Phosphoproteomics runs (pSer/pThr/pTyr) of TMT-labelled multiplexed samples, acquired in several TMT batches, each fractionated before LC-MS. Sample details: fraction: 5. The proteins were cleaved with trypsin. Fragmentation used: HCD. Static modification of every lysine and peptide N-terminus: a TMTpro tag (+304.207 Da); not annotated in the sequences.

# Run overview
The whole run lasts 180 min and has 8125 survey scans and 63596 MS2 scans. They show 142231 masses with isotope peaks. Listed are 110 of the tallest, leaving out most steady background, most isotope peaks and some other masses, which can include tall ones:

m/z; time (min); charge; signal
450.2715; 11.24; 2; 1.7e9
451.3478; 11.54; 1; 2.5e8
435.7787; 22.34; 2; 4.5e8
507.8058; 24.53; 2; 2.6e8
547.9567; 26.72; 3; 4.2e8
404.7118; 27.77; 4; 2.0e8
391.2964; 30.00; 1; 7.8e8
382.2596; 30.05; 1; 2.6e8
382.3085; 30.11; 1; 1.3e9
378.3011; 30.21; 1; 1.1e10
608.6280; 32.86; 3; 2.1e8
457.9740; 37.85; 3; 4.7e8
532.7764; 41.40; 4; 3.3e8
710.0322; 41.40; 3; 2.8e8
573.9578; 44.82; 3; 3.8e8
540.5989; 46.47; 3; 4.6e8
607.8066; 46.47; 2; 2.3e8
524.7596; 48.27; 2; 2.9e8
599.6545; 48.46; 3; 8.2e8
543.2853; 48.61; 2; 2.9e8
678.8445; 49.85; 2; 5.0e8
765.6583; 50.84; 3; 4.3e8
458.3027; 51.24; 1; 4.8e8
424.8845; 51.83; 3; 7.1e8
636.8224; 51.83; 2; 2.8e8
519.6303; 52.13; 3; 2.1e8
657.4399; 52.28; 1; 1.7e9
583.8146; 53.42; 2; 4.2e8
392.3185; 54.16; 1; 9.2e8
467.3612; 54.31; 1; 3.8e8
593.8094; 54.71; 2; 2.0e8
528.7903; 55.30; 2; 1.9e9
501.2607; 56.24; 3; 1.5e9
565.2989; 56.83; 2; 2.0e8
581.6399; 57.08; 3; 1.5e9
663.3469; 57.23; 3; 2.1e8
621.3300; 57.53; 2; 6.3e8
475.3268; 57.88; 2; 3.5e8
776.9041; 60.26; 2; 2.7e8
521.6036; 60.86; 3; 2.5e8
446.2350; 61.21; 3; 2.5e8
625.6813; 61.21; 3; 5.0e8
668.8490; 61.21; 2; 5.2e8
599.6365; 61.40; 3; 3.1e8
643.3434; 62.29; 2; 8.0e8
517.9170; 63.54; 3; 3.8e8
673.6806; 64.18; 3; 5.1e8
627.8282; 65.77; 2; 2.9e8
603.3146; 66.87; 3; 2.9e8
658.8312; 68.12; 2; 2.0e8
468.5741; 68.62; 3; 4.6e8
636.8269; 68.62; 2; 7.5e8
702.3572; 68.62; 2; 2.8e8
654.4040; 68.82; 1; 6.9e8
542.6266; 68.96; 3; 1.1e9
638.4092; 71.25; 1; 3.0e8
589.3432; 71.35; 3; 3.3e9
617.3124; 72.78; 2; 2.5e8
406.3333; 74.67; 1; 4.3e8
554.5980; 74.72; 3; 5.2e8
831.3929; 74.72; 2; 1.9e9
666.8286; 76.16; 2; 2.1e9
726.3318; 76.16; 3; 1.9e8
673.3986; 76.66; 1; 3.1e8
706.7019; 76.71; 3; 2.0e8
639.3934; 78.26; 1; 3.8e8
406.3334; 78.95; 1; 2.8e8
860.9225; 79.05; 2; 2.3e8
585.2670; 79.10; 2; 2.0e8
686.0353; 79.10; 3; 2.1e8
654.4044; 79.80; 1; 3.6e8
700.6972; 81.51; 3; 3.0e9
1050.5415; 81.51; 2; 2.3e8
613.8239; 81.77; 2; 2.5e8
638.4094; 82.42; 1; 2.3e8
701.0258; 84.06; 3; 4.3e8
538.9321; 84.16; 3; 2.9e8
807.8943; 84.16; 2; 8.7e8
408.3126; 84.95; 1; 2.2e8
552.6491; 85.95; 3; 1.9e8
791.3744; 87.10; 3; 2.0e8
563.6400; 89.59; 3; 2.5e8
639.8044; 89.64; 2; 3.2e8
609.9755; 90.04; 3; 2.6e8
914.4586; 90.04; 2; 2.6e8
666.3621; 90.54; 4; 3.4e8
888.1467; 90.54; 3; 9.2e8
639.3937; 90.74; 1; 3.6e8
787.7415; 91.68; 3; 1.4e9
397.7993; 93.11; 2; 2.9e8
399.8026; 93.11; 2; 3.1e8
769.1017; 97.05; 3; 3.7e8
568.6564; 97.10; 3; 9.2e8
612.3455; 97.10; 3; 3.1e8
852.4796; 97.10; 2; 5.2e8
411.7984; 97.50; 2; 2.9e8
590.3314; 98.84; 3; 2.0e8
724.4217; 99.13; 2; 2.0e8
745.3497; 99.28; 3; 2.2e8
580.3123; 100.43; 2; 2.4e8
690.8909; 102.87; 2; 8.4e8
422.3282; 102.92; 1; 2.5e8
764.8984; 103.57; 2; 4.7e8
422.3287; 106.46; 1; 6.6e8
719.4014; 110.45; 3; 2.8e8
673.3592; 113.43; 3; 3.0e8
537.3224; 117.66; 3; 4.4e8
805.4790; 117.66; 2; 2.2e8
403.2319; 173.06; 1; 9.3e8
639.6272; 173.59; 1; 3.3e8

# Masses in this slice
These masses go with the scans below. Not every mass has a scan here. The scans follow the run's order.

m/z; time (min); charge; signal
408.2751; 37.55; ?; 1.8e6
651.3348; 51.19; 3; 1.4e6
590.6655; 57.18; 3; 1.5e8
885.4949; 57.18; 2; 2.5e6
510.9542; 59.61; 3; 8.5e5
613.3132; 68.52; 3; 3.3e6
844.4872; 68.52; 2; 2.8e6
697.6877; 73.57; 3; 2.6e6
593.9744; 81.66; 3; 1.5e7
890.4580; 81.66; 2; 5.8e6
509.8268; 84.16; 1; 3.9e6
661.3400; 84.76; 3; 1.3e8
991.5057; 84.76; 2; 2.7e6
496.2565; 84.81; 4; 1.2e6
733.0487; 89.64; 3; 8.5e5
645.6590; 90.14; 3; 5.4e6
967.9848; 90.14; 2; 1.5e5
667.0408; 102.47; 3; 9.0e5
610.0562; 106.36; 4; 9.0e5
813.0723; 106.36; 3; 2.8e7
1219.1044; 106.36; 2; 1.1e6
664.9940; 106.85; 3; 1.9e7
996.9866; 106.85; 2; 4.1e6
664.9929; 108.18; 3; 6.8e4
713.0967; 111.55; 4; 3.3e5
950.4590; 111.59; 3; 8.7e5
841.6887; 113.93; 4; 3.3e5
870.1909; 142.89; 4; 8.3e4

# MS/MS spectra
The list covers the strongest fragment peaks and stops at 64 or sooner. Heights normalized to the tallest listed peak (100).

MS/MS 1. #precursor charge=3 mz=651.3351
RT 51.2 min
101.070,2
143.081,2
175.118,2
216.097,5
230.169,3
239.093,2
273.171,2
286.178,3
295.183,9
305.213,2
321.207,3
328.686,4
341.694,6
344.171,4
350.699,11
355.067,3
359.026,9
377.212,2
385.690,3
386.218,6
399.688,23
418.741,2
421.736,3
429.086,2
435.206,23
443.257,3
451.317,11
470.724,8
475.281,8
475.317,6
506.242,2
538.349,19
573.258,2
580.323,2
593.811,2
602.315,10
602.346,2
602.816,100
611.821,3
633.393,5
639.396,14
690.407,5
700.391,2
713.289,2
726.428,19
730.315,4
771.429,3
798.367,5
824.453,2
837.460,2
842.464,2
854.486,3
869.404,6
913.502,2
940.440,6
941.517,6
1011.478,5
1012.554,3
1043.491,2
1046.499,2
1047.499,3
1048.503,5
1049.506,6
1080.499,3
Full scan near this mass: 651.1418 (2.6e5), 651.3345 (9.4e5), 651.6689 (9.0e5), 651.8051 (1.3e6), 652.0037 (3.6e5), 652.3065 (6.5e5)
What it could be:
#1 TS[Phospho]PQAAASQSTSK: strong, 85%
#2 T[Phospho]SPQAAASQSTSK: very weak, 15%
Annotated peaks for the first candidate: 101.070 -> Imm-Q | 305.213 -> intact tag | 418.741 -> y5-H2O²⁺ | 451.317 -> y1 | 475.281 -> b2-H3PO4 | 538.349 -> y2 | 573.258 -> b2 | 639.396 -> y3 | 700.391 -> b4-H3PO4 | 726.428 -> y4 | 771.429 -> b5-H3PO4 | 798.367 -> b4 | 837.460 -> y5-NH3 | 842.464 -> b6-H3PO4 | 854.486 -> y5 | 869.404 -> b5 | 913.502 -> b7-H3PO4 | 940.440 -> b6 | 941.517 -> y6 | 1011.478 -> b7 | 1012.554 -> y7 | 1080.499 -> b8-H2O

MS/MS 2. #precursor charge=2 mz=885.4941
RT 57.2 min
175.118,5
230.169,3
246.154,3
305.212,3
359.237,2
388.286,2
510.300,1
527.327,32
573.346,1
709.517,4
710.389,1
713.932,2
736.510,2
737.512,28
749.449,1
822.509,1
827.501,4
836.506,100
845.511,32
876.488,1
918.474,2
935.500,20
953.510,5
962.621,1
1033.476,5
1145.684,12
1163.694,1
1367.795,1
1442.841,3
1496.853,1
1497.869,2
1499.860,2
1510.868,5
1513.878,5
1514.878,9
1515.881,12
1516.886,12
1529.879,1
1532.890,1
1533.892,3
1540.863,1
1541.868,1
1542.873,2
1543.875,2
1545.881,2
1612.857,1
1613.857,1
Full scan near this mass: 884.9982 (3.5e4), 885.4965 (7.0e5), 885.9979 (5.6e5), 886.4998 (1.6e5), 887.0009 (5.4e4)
What it could be:
#1 KPGAGGS[Phospho]PALAR: very strong, 98%
Annotated peaks: 175.118 -> y1 | 246.154 -> y2 | 305.212 -> intact tag | 359.237 -> y3 | 510.300 -> y5-NH3 | 527.327 -> y5 | 573.346 -> b7-H3PO4²⁺ | 709.517 -> a1 | 710.389 -> y8-H3PO4 | 713.932 -> b10-H3PO4²⁺ | 737.512 -> b1 | 749.449 -> b11-H3PO4²⁺ | 836.506 -> precursor-H3PO4²⁺ | 876.488 -> precursor-H2O²⁺ | 935.500 -> y11-H3PO4 | 962.621 -> b4 | 1033.476 -> y11 | 1145.684 -> b7-H3PO4

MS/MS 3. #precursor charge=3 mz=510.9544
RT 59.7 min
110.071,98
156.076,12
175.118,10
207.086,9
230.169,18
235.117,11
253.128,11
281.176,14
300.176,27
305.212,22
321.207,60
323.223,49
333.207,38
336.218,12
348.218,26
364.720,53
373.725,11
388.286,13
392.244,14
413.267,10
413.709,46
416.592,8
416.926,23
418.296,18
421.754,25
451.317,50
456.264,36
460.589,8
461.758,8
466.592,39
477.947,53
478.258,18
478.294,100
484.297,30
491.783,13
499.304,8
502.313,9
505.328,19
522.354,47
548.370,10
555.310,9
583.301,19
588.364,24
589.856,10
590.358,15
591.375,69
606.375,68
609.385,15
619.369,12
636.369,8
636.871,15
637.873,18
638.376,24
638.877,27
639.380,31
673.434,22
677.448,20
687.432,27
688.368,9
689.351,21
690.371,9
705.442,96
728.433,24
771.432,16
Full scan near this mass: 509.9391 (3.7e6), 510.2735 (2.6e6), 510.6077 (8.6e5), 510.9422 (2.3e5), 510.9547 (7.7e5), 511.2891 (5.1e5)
What it could be:
#1 LSTVHS[Phospho]AK: very strong, 99%
Annotated peaks: 110.071 -> Imm-H | 305.212 -> intact tag | 364.720 -> y4-H3PO4²⁺ | 413.709 -> y4²⁺ | 418.296 -> b1 | 421.754 -> b5²⁺ | 451.317 -> y1 | 456.264 -> b6-H3PO4²⁺ | 478.294 -> precursor-H3PO4³⁺ | 491.783 -> b7-H3PO4²⁺ | 505.328 -> b2 | 522.354 -> y2 | 588.364 -> b3-H2O | 591.375 -> y3-H3PO4 | 606.375 -> b3 | 677.448 -> a4 | 687.432 -> b4-H2O | 689.351 -> y3 | 705.442 -> b4 | 728.433 -> y4-H3PO4

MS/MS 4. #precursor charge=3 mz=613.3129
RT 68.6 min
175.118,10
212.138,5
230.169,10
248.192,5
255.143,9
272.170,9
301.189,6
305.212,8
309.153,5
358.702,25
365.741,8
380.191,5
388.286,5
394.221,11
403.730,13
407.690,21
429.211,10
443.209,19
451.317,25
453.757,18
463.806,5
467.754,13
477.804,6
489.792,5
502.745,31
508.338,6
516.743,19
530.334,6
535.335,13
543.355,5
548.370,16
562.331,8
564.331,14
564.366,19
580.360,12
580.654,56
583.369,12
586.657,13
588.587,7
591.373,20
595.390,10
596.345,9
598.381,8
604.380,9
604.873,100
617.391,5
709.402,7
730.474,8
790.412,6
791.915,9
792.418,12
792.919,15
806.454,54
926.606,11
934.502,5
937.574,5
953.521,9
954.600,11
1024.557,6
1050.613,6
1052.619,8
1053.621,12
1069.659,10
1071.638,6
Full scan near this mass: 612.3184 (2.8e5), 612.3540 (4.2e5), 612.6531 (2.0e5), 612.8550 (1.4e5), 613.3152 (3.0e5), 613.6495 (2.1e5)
What it could be:
#1 RAS[Phospho]DAFPEEK: strong, 95%
Annotated peaks: 301.189 -> b3-H3PO4²⁺ | 305.212 -> intact tag | 358.702 -> b4-H3PO4²⁺ | 394.221 -> b5-H3PO4²⁺ | 403.730 -> y4²⁺ | 407.690 -> b4²⁺ | 443.209 -> b5²⁺ | 451.317 -> y1 | 467.754 -> b6-H3PO4²⁺ | 516.743 -> b6²⁺ | 580.360 -> y2 | 580.654 -> precursor-H3PO4³⁺ | 709.402 -> y3 | 806.454 -> y4 | 934.502 -> b6-H3PO4 | 953.521 -> y5 | 1024.557 -> y6

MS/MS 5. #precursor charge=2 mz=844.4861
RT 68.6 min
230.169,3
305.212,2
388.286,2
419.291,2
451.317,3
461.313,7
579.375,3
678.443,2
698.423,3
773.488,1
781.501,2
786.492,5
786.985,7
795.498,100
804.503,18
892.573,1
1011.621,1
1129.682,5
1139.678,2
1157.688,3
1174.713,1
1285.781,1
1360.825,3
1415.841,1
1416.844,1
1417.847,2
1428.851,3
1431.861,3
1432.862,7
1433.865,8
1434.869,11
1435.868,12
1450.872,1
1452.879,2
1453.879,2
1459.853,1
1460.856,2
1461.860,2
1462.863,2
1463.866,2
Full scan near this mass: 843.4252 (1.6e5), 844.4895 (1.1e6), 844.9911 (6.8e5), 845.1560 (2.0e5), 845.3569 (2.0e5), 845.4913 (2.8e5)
What it could be:
#1 RPAS[Phospho]TLVQK: moderate, 75%
Annotated peaks: 305.212 -> intact tag | 451.317 -> y1 | 461.313 -> b1 | 579.375 -> y2 | 678.443 -> y3 | 698.423 -> b4-H3PO4 | 795.498 -> precursor-H3PO4²⁺ | 892.573 -> y5 | 1011.621 -> b7-H3PO4 | 1129.682 -> y8-H3PO4 | 1139.678 -> b8-H3PO4

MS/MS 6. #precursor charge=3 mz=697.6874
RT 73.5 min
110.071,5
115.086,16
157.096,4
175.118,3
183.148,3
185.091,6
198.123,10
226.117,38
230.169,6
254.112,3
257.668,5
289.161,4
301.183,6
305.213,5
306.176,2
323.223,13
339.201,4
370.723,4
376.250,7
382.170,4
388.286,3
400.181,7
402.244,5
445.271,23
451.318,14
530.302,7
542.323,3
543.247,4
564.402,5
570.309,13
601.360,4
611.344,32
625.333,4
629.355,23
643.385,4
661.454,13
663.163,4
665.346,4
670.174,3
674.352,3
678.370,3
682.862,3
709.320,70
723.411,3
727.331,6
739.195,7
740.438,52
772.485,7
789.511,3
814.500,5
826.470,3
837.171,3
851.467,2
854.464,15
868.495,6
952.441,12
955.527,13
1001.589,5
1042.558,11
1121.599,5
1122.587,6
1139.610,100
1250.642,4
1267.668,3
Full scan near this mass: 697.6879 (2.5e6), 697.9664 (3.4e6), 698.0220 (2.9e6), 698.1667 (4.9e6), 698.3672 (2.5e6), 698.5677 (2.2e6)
What it could be:
#1 AS[Phospho]PSPQPSSQPLQINR: very strong, 99%
Annotated peaks: 157.096 -> int. PS-CO | 175.118 -> y1 | 185.091 -> int. PS | 198.123 -> int. PQ-CO | 226.117 -> int. PQ | 289.161 -> y2 | 305.213 -> intact tag | 339.201 -> int. QPL | 370.723 -> y6²⁺ | 376.250 -> b1 | 400.181 -> int. QPSS | 402.244 -> y3 | 445.271 -> b2-H3PO4 | 530.302 -> y4 | 542.323 -> b3-H3PO4 | 543.247 -> b2 | 570.309 -> y10²⁺ | 625.333 -> y11-H2O²⁺ | 629.355 -> b4-H3PO4 | 643.385 -> y5 | 674.352 -> y12-NH3²⁺ | 682.862 -> y12²⁺ | 709.320 -> b4-H2O | 723.411 -> y6-NH3 | 727.331 -> b4 | 740.438 -> y6 | 851.467 -> y7-NH3 | 854.464 -> b6-H3PO4 | 868.495 -> y7 | 952.441 -> b6 | 955.527 -> y8 | 1042.558 -> y9 | 1121.599 -> y10-H2O | 1122.587 -> y10-NH3 | 1139.610 -> y10 | 1250.642 -> y11-NH3 | 1267.668 -> y11

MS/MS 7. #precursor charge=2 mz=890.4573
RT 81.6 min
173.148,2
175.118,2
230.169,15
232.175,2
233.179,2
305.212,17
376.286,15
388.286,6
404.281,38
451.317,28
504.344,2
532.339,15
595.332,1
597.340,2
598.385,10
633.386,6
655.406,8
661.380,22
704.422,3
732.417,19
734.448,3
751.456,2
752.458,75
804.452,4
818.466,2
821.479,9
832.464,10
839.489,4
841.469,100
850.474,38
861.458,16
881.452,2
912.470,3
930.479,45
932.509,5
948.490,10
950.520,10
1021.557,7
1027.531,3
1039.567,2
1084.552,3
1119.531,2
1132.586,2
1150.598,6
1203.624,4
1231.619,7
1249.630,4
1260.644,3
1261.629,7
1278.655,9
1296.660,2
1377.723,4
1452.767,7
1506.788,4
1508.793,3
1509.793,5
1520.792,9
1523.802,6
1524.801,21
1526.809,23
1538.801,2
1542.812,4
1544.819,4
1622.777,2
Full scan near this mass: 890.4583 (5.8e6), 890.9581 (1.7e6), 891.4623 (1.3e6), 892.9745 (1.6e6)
What it could be:
#1 VQEAES[Phospho]PGFK: very strong, 99%
Annotated peaks: 305.212 -> intact tag | 376.286 -> a1 | 404.281 -> b1 | 451.317 -> y1 | 504.344 -> a2 | 532.339 -> b2 | 598.385 -> y2 | 633.386 -> a3 | 655.406 -> y3 | 661.380 -> b3 | 704.422 -> a4 | 732.417 -> b4 | 734.448 -> y4-H2O | 752.458 -> y4 | 821.479 -> y5-H3PO4 | 841.469 -> precursor-H3PO4²⁺ | 861.458 -> b5 | 881.452 -> precursor-H2O²⁺ | 930.479 -> b6-H3PO4 | 950.520 -> y6-H3PO4 | 1021.557 -> y7-H3PO4 | 1027.531 -> b7-H3PO4 | 1084.552 -> b8-H3PO4 | 1119.531 -> y7 | 1150.598 -> y8-H3PO4 | 1231.619 -> b9-H3PO4 | 1278.655 -> y9-H3PO4

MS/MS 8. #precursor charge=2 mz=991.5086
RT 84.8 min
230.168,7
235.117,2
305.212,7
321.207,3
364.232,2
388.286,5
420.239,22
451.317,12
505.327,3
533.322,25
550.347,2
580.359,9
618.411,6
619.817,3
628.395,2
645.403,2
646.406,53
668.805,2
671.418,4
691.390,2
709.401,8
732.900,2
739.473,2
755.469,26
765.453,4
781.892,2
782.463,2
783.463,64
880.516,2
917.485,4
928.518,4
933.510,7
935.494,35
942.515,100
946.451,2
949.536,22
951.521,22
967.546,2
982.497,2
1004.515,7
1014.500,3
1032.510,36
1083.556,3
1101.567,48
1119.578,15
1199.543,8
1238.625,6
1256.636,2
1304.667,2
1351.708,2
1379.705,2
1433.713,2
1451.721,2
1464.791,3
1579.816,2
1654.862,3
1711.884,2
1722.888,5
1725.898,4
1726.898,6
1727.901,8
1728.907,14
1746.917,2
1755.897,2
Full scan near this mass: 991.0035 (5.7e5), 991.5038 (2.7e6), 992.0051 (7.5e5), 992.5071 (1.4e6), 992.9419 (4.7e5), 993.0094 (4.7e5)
What it could be:
#1 DLLHPS[Phospho]PEEEK: very strong, 99%
Annotated peaks: 235.117 -> int. HP | 305.212 -> intact tag | 364.232 -> int. LLH | 420.239 -> b1 | 451.317 -> y1 | 505.327 -> a2 | 533.322 -> b2 | 580.359 -> y2 | 618.411 -> a3 | 619.817 -> y8-H3PO4²⁺ | 628.395 -> b3-H2O | 646.406 -> b3 | 668.805 -> y8²⁺ | 691.390 -> y3-H2O | 709.401 -> y3 | 732.900 -> y10-H3PO4²⁺ | 755.469 -> a4 | 765.453 -> b4-H2O | 781.892 -> y10²⁺ | 783.463 -> b4 | 880.516 -> b5 | 917.485 -> y5-H2O | 935.494 -> y5 | 942.515 -> precursor-H3PO4²⁺ | 949.536 -> b6-H3PO4 | 982.497 -> precursor-H2O²⁺ | 1004.515 -> y6-H3PO4 | 1101.567 -> y7-H3PO4 | 1199.543 -> y7 | 1238.625 -> y8-H3PO4 | 1304.667 -> b9-H3PO4 | 1351.708 -> y9-H3PO4 | 1433.713 -> b10-H3PO4 | 1464.791 -> y10-H3PO4

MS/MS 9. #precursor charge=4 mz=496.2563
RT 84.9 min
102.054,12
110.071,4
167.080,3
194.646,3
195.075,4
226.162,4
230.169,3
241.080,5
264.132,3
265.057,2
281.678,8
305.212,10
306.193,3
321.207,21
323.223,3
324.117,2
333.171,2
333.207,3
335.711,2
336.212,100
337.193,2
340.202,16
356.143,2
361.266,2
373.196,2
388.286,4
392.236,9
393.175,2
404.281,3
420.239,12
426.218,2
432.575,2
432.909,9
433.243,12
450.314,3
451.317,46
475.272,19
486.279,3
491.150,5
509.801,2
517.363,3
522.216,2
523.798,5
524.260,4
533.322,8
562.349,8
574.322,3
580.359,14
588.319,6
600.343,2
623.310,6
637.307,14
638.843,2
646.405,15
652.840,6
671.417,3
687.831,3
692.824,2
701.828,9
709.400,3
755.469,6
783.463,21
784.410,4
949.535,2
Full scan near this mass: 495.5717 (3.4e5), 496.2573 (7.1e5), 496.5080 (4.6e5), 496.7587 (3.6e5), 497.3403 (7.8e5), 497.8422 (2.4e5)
Same neutral mass as scan 8, at another charge and at about the same time. The peaks in common include that scan's b1, b2, b3, b4, y1, y2 and y3.
What it could be:
#1 DLLHPS[Phospho]PEEEK: very strong, 98%
Annotated peaks: 102.054 -> Imm-E | 110.071 -> Imm-H | 226.162 -> y1²⁺ | 265.057 -> int. PS[Phospho] | 281.678 -> y2-H2O²⁺ | 305.212 -> intact tag | 356.143 -> int. PEE | 392.236 -> b4²⁺ | 420.239 -> b1 | 451.317 -> y1 | 475.272 -> b6-H3PO4²⁺ | 491.150 -> int. PS[Phospho]PE | 523.798 -> b7-H3PO4²⁺ | 524.260 -> b6²⁺ | 533.322 -> b2 | 562.349 -> y2-H2O | 580.359 -> y2 | 588.319 -> b8-H3PO4²⁺ | 637.307 -> b8²⁺ | 646.405 -> b3 | 652.840 -> b9-H3PO4²⁺ | 692.824 -> b9-H2O²⁺ | 701.828 -> b9²⁺ | 709.400 -> y3 | 755.469 -> a4 | 783.463 -> b4 | 949.535 -> b6-H3PO4

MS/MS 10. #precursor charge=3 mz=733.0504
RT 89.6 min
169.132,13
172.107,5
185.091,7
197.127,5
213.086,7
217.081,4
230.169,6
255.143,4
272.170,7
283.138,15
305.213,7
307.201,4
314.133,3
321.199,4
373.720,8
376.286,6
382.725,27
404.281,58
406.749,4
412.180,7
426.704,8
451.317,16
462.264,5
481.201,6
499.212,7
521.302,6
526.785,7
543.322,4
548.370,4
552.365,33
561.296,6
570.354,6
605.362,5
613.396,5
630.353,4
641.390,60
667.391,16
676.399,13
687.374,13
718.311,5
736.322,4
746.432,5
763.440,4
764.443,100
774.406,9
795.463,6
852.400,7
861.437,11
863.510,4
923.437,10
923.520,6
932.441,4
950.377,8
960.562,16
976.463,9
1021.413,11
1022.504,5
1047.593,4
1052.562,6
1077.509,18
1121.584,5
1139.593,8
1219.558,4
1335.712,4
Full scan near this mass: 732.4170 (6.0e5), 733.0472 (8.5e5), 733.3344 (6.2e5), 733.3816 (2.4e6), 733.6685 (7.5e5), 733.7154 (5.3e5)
What it could be:
#1 VPS[Phospho]APGQESPVPDTK: very strong, 98%
Annotated peaks: 169.132 -> int. PV-CO | 185.091 -> int. SP | 197.127 -> int. PV | 213.086 -> int. PD | 217.081 -> int. ES | 283.138 -> int. PGQ | 305.213 -> intact tag | 314.133 -> int. ESP | 373.720 -> y4-H2O²⁺ | 376.286 -> a1 | 382.725 -> y4²⁺ | 404.281 -> b1 | 412.180 -> int. PGQE | 451.317 -> y1 | 499.212 -> int. PGQES | 552.365 -> y2 | 570.354 -> b3-H3PO4 | 641.390 -> b4-H3PO4 | 667.391 -> y3 | 746.432 -> y4-H2O | 764.443 -> y4 | 795.463 -> b6-H3PO4 | 863.510 -> y5 | 923.520 -> b7-H3PO4 | 960.562 -> y6 | 1047.593 -> y7 | 1052.562 -> b8-H3PO4 | 1139.593 -> b9-H3PO4 | 1219.558 -> b9-H2O | 1335.712 -> b11-H3PO4

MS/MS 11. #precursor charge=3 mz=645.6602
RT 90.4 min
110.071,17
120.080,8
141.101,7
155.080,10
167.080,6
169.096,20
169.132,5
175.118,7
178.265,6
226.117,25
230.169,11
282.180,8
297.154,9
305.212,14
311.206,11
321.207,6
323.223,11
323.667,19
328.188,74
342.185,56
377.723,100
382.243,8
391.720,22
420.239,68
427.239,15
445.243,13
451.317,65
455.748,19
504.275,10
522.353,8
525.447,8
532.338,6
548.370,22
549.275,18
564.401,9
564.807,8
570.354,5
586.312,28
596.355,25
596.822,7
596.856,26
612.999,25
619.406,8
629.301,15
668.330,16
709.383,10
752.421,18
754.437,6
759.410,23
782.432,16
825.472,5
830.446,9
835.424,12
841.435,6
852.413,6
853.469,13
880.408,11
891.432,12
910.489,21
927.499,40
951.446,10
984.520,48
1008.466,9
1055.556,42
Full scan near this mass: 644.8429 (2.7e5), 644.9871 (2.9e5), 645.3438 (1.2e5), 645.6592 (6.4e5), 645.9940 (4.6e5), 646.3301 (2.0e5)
What it could be:
#1 DPS[Phospho]PVAGPALPPNYR: very strong, 98%
Annotated peaks: 175.118 -> y1 | 226.117 -> int. AGP | 282.180 -> int. PAL | 297.154 -> int. AGPA | 305.212 -> intact tag | 323.667 -> y5²⁺ | 420.239 -> b1 | 549.275 -> y4 | 586.312 -> b3-H3PO4 | 612.999 -> precursor-H3PO4³⁺ | 629.301 -> y5-NH3 | 709.383 -> y14-H3PO4²⁺ | 759.410 -> y6 | 782.432 -> b5-H3PO4 | 830.446 -> y7 | 852.413 -> a5 | 853.469 -> b6-H3PO4 | 880.408 -> b5 | 910.489 -> b7-H3PO4 | 927.499 -> y8 | 951.446 -> b6 | 984.520 -> y9 | 1008.466 -> b7 | 1055.556 -> y10

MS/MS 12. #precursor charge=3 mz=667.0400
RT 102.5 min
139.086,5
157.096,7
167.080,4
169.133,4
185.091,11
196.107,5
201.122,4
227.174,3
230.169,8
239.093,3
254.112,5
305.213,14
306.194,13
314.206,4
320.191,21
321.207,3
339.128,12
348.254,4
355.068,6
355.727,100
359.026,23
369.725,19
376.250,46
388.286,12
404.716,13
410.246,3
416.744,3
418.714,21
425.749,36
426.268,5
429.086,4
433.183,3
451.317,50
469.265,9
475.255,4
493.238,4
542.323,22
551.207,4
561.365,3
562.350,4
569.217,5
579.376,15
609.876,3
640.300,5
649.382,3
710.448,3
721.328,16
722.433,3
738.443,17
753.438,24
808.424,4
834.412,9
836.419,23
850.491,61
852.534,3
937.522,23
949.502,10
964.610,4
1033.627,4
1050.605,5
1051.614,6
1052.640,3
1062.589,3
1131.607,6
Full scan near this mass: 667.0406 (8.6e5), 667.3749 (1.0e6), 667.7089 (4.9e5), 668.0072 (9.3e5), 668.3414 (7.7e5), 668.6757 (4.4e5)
What it could be:
#1 APS[Phospho]PVLLSPSSQK: very strong, 99%
Annotated peaks: 157.096 -> int. SP-CO | 167.080 -> int. SP-H2O | 185.091 -> int. SP | 201.122 -> int. LS | 227.174 -> int. LL | 305.213 -> intact tag | 314.206 -> int. LLS | 348.254 -> a1 | 376.250 -> b1 | 416.744 -> y5-H2O²⁺ | 425.749 -> y5²⁺ | 451.317 -> y1 | 469.265 -> y6²⁺ | 542.323 -> b3-H3PO4 | 561.365 -> y2-H2O | 562.350 -> y2-NH3 | 579.376 -> y2 | 640.300 -> b3 | 649.382 -> y3-NH3 | 738.443 -> b5-H3PO4 | 753.438 -> y4 | 808.424 -> a5 | 836.419 -> b5 | 850.491 -> y5 | 937.522 -> y6 | 949.502 -> b6 | 964.610 -> b7-H3PO4 | 1050.605 -> y7 | 1051.614 -> y7 iso1 | 1062.589 -> b7 | 1131.607 -> b8-H2O

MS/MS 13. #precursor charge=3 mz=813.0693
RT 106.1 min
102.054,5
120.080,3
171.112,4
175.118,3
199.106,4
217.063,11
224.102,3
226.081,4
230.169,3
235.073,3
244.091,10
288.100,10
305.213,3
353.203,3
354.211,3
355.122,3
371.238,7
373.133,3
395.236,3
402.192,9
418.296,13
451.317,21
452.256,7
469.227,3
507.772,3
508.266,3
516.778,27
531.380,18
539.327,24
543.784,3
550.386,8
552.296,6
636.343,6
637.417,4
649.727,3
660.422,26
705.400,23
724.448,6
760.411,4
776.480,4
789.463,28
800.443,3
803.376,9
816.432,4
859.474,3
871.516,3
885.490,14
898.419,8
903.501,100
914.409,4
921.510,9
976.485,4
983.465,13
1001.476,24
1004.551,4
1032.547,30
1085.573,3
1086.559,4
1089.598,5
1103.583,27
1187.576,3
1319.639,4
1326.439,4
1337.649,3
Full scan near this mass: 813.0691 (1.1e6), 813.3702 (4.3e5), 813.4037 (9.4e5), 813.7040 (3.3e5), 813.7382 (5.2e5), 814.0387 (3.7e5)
What it could be:
#1 LLEENEAM[Oxidation]SVPTPS[Phospho]PAPVR: very strong, 99%
Annotated peaks: 102.054 -> Imm-E | 171.112 -> int. PT-CO | 175.118 -> y1 | 199.106 -> int. PT | 217.063 -> int. M[Oxidation]S-H2O | 226.081 -> int. EN-H2O | 235.073 -> int. M[Oxidation]S | 244.091 -> int. EN | 305.213 -> intact tag | 353.203 -> y7-H3PO4²⁺ | 354.211 -> y3-NH3 | 355.122 -> int. EEN-H2O | 371.238 -> y3 | 373.133 -> int. EEN | 402.192 -> y7²⁺ | 418.296 -> b1 | 452.256 -> y9-H3PO4²⁺ | 531.380 -> b2 | 539.327 -> y5 | 660.422 -> b3 | 705.400 -> y7-H3PO4 | 789.463 -> b4 | 803.376 -> y7 | 885.490 -> b5-H2O | 903.501 -> b5 | 983.465 -> y9-H2O | 1001.476 -> y9 | 1004.551 -> a6 | 1032.547 -> b6 | 1085.573 -> b7-H2O | 1086.559 -> b7-NH3 | 1089.598 -> y11-H3PO4 | 1103.583 -> b7 | 1187.576 -> y11 | 1319.639 -> b9-H2O | 1337.649 -> b9

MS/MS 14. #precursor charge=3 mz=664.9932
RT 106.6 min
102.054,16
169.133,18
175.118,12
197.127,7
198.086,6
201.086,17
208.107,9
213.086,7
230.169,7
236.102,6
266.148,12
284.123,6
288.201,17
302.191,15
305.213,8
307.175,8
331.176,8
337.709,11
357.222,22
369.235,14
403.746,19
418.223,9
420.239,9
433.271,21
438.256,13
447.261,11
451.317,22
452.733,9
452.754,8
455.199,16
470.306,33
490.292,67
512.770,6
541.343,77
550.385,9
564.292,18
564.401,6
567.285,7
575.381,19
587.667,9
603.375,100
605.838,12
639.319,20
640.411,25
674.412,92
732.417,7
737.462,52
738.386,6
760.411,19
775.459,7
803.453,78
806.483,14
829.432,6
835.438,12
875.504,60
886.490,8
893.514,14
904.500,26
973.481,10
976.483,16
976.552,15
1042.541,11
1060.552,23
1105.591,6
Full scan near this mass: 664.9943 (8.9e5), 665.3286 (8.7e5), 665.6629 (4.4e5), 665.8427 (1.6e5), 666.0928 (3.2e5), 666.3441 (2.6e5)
What it could be:
#1 QGLAETSS[Phospho]PVAIS[Phospho]LR: strong, 95%
Annotated peaks: 102.054 -> Imm-E | 169.133 -> int. PV-CO | 175.118 -> y1 | 197.127 -> int. PV | 201.086 -> int. AE | 288.201 -> y2 | 305.213 -> intact tag | 357.222 -> y3-H3PO4 | 369.235 -> y7-H3PO4²⁺ | 418.223 -> y7²⁺ | 433.271 -> b1 | 452.733 -> y8-H3PO4²⁺ | 455.199 -> y3 | 470.306 -> y4-H3PO4 | 490.292 -> b2 | 541.343 -> y5-H3PO4 | 575.381 -> a3 | 603.375 -> b3 | 639.319 -> y5 | 640.411 -> y6-H3PO4 | 674.412 -> b4 | 737.462 -> y7-H3PO4 | 738.386 -> y6 | 775.459 -> a5 | 803.453 -> b5 | 835.438 -> y7 | 886.490 -> b6-H2O | 904.500 -> b6 | 1060.552 -> b8-H3PO4

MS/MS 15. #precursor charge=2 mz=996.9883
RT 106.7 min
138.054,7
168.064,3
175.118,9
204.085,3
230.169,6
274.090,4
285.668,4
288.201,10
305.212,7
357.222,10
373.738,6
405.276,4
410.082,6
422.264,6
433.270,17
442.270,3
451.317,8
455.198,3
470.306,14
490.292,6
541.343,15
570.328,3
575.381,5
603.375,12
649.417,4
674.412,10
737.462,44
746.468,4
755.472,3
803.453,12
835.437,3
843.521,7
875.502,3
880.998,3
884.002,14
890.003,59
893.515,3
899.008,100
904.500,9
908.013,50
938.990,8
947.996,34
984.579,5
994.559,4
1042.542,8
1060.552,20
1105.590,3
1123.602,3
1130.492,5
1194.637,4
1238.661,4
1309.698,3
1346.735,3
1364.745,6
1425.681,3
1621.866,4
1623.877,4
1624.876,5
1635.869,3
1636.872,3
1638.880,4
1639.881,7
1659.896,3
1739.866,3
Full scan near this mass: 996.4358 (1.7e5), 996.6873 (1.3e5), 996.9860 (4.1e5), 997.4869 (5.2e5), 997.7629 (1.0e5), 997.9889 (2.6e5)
The same neutral mass as scan 14, in a different charge state and at about the same time. Shared peaks include scan 14's b3, b4, b5, b6, y1, y2, y3 and y7.
What it could be:
#1 QGLAETSS[Phospho]PVAIS[Phospho]LR: strong, 90%
#2 QGLAETS[Phospho]SPVAIS[Phospho]LR: very weak, 10%
Annotated peaks for the first candidate: 175.118 -> y1 | 288.201 -> y2 | 305.212 -> intact tag | 357.222 -> y3-H3PO4 | 405.276 -> a1 | 433.270 -> b1 | 455.198 -> y3 | 470.306 -> y4-H3PO4 | 490.292 -> b2 | 541.343 -> y5-H3PO4 | 575.381 -> a3 | 603.375 -> b3 | 674.412 -> b4 | 737.462 -> y7-H3PO4 | 803.453 -> b5 | 835.437 -> y7 | 904.500 -> b6 | 947.996 -> precursor-H3PO4²⁺ | 1060.552 -> b8-H3PO4 | 1425.681 -> b11

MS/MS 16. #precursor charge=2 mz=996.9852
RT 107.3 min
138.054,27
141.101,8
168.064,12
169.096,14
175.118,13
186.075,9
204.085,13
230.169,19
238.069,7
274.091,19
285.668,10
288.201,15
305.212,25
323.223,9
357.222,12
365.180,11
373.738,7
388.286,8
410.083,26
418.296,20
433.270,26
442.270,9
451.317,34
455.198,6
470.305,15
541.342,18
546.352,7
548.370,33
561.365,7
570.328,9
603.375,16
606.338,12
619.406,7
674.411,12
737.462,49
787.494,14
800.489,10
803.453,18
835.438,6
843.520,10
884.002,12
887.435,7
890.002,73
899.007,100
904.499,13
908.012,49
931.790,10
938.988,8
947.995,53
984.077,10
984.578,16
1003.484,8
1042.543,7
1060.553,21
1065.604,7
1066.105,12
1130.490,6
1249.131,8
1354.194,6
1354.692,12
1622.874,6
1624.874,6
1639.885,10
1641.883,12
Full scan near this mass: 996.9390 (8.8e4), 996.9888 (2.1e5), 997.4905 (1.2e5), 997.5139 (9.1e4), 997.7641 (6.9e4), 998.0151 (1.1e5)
Same neutral mass as scan 14, in a different charge state. The peaks in common include scan 14's b3, b4, b5, b6, y1, y2, y3 and y7.
What it could be:
#1 QGLAETSS[Phospho]PVAIS[Phospho]LR: strong, 90%
#2 QGLAETS[Phospho]SPVAIS[Phospho]LR: very weak, 5%
Annotated peaks for the first candidate: 175.118 -> y1 | 288.201 -> y2 | 305.212 -> intact tag | 357.222 -> y3-H3PO4 | 433.270 -> b1 | 455.198 -> y3 | 470.305 -> y4-H3PO4 | 541.342 -> y5-H3PO4 | 603.375 -> b3 | 674.411 -> b4 | 737.462 -> y7-H3PO4 | 803.453 -> b5 | 835.438 -> y7 | 904.499 -> b6 | 947.995 -> precursor-H3PO4²⁺ | 1060.553 -> b8-H3PO4

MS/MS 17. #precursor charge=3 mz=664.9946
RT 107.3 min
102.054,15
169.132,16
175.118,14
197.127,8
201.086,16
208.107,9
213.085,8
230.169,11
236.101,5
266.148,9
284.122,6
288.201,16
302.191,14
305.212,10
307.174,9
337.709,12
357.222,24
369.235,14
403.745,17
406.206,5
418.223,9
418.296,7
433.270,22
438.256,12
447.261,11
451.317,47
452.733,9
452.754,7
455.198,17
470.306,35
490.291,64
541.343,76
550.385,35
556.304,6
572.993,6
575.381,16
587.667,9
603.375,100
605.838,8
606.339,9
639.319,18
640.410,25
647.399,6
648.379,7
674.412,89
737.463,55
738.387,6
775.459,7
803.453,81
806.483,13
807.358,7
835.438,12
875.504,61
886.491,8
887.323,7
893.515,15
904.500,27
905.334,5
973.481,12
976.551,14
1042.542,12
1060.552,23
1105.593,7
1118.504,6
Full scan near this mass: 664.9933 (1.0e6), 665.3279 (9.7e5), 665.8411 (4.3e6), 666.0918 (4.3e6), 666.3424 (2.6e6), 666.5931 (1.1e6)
Same neutral mass as scan 15, in a different charge state. Recurring here: scan 15's b3, b4, b5, b6, y1, y2, y3 and y7.
What it could be:
#1 QGLAETSS[Phospho]PVAIS[Phospho]LR: strong, 95%
Annotated peaks: 102.054 -> Imm-E | 169.132 -> int. PV-CO | 175.118 -> y1 | 197.127 -> int. PV | 201.086 -> int. AE | 288.201 -> y2 | 305.212 -> intact tag | 357.222 -> y3-H3PO4 | 369.235 -> y7-H3PO4²⁺ | 418.223 -> y7²⁺ | 433.270 -> b1 | 452.733 -> y8-H3PO4²⁺ | 455.198 -> y3 | 470.306 -> y4-H3PO4 | 490.291 -> b2 | 541.343 -> y5-H3PO4 | 575.381 -> a3 | 603.375 -> b3 | 639.319 -> y5 | 640.410 -> y6-H3PO4 | 674.412 -> b4 | 737.463 -> y7-H3PO4 | 738.387 -> y6 | 775.459 -> a5 | 803.453 -> b5 | 835.438 -> y7 | 886.491 -> b6-H2O | 904.500 -> b6 | 1060.552 -> b8-H3PO4

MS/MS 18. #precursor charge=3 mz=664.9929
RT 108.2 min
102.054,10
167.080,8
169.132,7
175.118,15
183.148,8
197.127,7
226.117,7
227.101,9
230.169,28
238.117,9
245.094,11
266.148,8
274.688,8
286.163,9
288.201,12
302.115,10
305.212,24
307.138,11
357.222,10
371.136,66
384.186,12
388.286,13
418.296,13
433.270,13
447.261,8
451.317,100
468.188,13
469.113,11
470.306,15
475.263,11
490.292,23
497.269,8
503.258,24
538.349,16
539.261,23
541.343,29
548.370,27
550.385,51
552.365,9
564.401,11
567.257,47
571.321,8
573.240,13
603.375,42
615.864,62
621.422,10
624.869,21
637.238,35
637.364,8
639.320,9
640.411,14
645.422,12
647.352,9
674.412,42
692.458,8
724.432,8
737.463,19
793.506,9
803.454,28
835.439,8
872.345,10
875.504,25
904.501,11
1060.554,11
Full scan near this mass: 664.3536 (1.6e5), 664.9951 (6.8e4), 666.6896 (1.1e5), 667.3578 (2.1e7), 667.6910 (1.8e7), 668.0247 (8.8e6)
The same precursor as scan 14, but 2 min later. Recurring here: scan 14's b3, b4, b5, b6, y1, y2, y5 and y7.
What it could be:
#1 QGLAETSS[Phospho]PVAIS[Phospho]LR: moderate, 80%
#2 QGLAETS[Phospho]SPVAIS[Phospho]LR: very weak, 20%
Annotated peaks for the first candidate: 102.054 -> Imm-E | 175.118 -> y1 | 288.201 -> y2 | 305.212 -> intact tag | 357.222 -> y3-H3PO4 | 433.270 -> b1 | 470.306 -> y4-H3PO4 | 490.292 -> b2 | 541.343 -> y5-H3PO4 | 603.375 -> b3 | 639.320 -> y5 | 640.411 -> y6-H3PO4 | 674.412 -> b4 | 737.463 -> y7-H3PO4 | 803.454 -> b5 | 835.439 -> y7 | 904.501 -> b6 | 1060.554 -> b8-H3PO4

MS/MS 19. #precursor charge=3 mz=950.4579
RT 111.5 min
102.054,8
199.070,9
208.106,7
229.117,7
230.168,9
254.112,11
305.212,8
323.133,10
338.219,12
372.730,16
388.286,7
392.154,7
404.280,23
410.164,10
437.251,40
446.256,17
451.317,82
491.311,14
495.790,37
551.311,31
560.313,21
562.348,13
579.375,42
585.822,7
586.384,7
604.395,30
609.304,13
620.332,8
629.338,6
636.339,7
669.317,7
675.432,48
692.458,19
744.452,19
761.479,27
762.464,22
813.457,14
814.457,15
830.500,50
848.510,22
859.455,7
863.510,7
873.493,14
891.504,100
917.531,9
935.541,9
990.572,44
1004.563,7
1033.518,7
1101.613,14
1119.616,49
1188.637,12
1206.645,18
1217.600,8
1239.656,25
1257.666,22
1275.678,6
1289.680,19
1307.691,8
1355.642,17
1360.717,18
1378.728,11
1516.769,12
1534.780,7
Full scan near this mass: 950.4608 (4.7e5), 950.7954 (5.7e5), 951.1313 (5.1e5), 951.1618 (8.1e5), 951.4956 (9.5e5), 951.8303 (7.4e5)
What it could be:
#1 VSIASEVESTASS[Phospho]PSSSS[Phospho]LQK: strong, 85%
#2 VSIASEVESTAS[Phospho]SPSSSS[Phospho]LQK: very weak, 10%
Annotated peaks for the first candidate: 102.054 -> Imm-E | 229.117 -> int. EV | 305.212 -> intact tag | 338.219 -> y3-NH3²⁺ | 404.280 -> b1 | 451.317 -> y1 | 491.311 -> b2 | 560.313 -> y8-H3PO4²⁺ | 562.348 -> y2-NH3 | 579.375 -> y2 | 586.384 -> b3-H2O | 604.395 -> b3 | 609.304 -> y8²⁺ | 675.432 -> b4 | 692.458 -> y3 | 744.452 -> b5-H2O | 761.479 -> y4-H3PO4 | 762.464 -> b5 | 848.510 -> y5-H3PO4 | 859.455 -> y4 | 863.510 -> a6 | 873.493 -> b6-H2O | 891.504 -> b6 | 935.541 -> y6-H3PO4 | 990.572 -> b7 | 1033.518 -> y6 | 1101.613 -> b8-H2O | 1119.616 -> b8 | 1188.637 -> b9-H2O | 1206.645 -> b9 | 1217.600 -> y8 | 1289.680 -> b10-H2O | 1307.691 -> b10 | 1360.717 -> b11-H2O | 1378.728 -> b11 | 1534.780 -> b13-H3PO4

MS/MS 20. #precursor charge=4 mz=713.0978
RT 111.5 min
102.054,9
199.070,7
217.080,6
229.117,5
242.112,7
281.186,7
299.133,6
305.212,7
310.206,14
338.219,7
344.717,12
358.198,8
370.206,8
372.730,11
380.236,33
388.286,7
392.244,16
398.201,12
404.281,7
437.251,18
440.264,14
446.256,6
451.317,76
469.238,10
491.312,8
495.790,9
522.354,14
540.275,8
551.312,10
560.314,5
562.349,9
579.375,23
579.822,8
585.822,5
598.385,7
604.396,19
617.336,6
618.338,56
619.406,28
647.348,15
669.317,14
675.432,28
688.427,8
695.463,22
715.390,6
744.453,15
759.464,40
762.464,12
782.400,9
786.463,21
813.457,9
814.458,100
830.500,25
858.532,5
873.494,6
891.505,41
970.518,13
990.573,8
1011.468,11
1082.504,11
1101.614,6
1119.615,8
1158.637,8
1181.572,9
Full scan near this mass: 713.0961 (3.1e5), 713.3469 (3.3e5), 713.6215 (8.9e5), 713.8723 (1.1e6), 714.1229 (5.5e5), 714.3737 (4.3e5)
What it could be:
#1 VSIASEVES[Phospho]TASS[Phospho]PSSSSLQK: very weak, 30%
#2 VSIASEVEST[Phospho]ASS[Phospho]PSSSSLQK: very weak, 15%
#3 VSIASEVESTAS[Phospho]S[Phospho]PSSSSLQK: very weak, 5%
Annotated peaks for the first candidate: 102.054 -> Imm-E | 305.212 -> intact tag | 338.219 -> y3-NH3²⁺ | 404.281 -> b1 | 451.317 -> y1 | 491.312 -> b2 | 560.314 -> y8-H2O²⁺ | 562.349 -> y2-NH3 | 579.375 -> y2 | 604.396 -> b3 | 647.348 -> y10-H3PO4²⁺ | 675.432 -> b4 | 744.453 -> b5-H2O | 762.464 -> b5 | 873.494 -> b6-H2O | 891.505 -> b6 | 990.573 -> b7 | 1101.614 -> b8-H2O | 1119.615 -> b8

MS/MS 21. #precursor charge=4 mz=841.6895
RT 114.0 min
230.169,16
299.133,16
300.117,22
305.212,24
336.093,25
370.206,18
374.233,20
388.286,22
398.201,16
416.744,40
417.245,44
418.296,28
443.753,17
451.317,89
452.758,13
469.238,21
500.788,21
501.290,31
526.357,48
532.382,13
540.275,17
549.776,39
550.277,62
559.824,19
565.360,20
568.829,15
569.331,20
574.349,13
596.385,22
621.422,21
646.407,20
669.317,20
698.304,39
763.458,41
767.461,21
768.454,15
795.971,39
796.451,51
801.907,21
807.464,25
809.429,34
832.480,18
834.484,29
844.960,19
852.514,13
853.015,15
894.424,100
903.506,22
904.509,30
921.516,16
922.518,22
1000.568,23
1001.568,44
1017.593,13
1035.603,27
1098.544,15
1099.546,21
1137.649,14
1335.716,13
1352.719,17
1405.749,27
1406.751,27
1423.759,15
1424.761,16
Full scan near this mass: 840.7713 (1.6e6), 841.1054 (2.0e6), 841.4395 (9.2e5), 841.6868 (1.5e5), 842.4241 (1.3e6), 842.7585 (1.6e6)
What it could be:
#1 S[Phospho]PEPVPGSGVAAEIGGDAVAS[Phospho]PAKK: strong, 85%
Annotated peaks: 299.133 -> int. PGSG | 305.212 -> intact tag | 336.093 -> int. AS[Phospho]P | 398.201 -> int. PGSGV | 451.317 -> y1 | 469.238 -> int. PGSGVA | 526.357 -> y4²⁺ | 596.385 -> y6-H3PO4²⁺ | 698.304 -> b3 | 767.461 -> y10-H3PO4²⁺ | 795.971 -> y11-H3PO4²⁺ | 796.451 -> b5-H3PO4 | 844.960 -> y11²⁺ | 852.514 -> y12-H3PO4²⁺ | 853.015 -> y12-H3PO4²⁺ iso1 | 894.424 -> b5 | 1335.716 -> b12-H3PO4

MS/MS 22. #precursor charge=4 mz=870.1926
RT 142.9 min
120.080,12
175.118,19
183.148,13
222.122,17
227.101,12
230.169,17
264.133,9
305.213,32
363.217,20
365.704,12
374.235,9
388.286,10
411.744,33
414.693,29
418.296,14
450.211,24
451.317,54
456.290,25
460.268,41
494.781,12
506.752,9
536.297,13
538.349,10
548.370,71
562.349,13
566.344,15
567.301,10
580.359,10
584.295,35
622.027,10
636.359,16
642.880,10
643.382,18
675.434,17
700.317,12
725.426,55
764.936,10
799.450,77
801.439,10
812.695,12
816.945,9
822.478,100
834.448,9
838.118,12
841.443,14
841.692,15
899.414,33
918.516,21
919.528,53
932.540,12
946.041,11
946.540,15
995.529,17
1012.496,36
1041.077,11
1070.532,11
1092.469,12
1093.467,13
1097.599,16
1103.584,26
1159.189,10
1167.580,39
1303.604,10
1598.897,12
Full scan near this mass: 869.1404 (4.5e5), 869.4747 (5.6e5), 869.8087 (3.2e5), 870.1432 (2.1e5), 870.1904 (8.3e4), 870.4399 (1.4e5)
What it could be:
#1 LSGINEIPRPFS[Phospho]PPVTSNTS[Phospho]PPPTAPLAR: strong, 90%
Annotated peaks: 120.080 -> Imm-F | 175.118 -> y1 | 305.213 -> intact tag | 363.217 -> y7²⁺ | 411.744 -> y8²⁺ | 418.296 -> b1 | 456.290 -> y4 | 460.268 -> y9²⁺ | 494.781 -> y10-H3PO4²⁺ | 562.349 -> b3 | 642.880 -> b9²⁺ | 675.434 -> b4 | 725.426 -> y7 | 764.936 -> b11²⁺ | 799.450 -> b12-H3PO4²⁺ | 822.478 -> y8 | 918.516 -> b6 | 919.528 -> y9 | 946.041 -> b15-H3PO4²⁺ | 946.540 -> b15-H3PO4²⁺ iso1

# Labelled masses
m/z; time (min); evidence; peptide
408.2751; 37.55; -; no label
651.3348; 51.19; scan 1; TS[Phospho]PQAAASQSTSK (site uncertain)
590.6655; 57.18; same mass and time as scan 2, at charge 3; KPGAGGS[Phospho]PALAR
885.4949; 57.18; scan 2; KPGAGGS[Phospho]PALAR
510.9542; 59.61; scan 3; LSTVHS[Phospho]AK
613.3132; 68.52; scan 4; RAS[Phospho]DAFPEEK
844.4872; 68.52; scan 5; RPAS[Phospho]TLVQK (uncertain)
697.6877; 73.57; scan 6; AS[Phospho]PSPQPSSQPLQINR
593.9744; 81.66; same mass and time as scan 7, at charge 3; VQEAES[Phospho]PGFK
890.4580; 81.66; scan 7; VQEAES[Phospho]PGFK
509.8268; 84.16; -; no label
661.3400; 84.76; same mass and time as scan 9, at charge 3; DLLHPS[Phospho]PEEEK
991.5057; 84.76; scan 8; DLLHPS[Phospho]PEEEK
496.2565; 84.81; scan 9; DLLHPS[Phospho]PEEEK
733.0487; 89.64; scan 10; VPS[Phospho]APGQESPVPDTK
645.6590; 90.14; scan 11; DPS[Phospho]PVAGPALPPNYR
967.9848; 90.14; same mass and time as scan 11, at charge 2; DPS[Phospho]PVAGPALPPNYR
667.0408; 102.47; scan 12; APS[Phospho]PVLLSPSSQK
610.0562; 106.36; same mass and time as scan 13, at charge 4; LLEENEAM[Oxidation]SVPTPS[Phospho]PAPVR
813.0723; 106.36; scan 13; LLEENEAM[Oxidation]SVPTPS[Phospho]PAPVR
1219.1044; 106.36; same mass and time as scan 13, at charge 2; LLEENEAM[Oxidation]SVPTPS[Phospho]PAPVR
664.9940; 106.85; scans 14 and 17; QGLAETSS[Phospho]PVAIS[Phospho]LR
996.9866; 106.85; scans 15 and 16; QGLAETSS[Phospho]PVAIS[Phospho]LR (site uncertain)
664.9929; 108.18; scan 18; QGLAETSS[Phospho]PVAIS[Phospho]LR (site uncertain)
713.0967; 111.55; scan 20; VSIASEVES[Phospho]TASS[Phospho]PSSSSLQK (only a guess)
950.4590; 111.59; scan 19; VSIASEVESTASS[Phospho]PSSSS[Phospho]LQK (site uncertain)
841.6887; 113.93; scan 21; S[Phospho]PEPVPGSGVAAEIGGDAVAS[Phospho]PAKK
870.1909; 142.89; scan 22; LSGINEIPRPFS[Phospho]PPVTSNTS[Phospho]PPPTAPLAR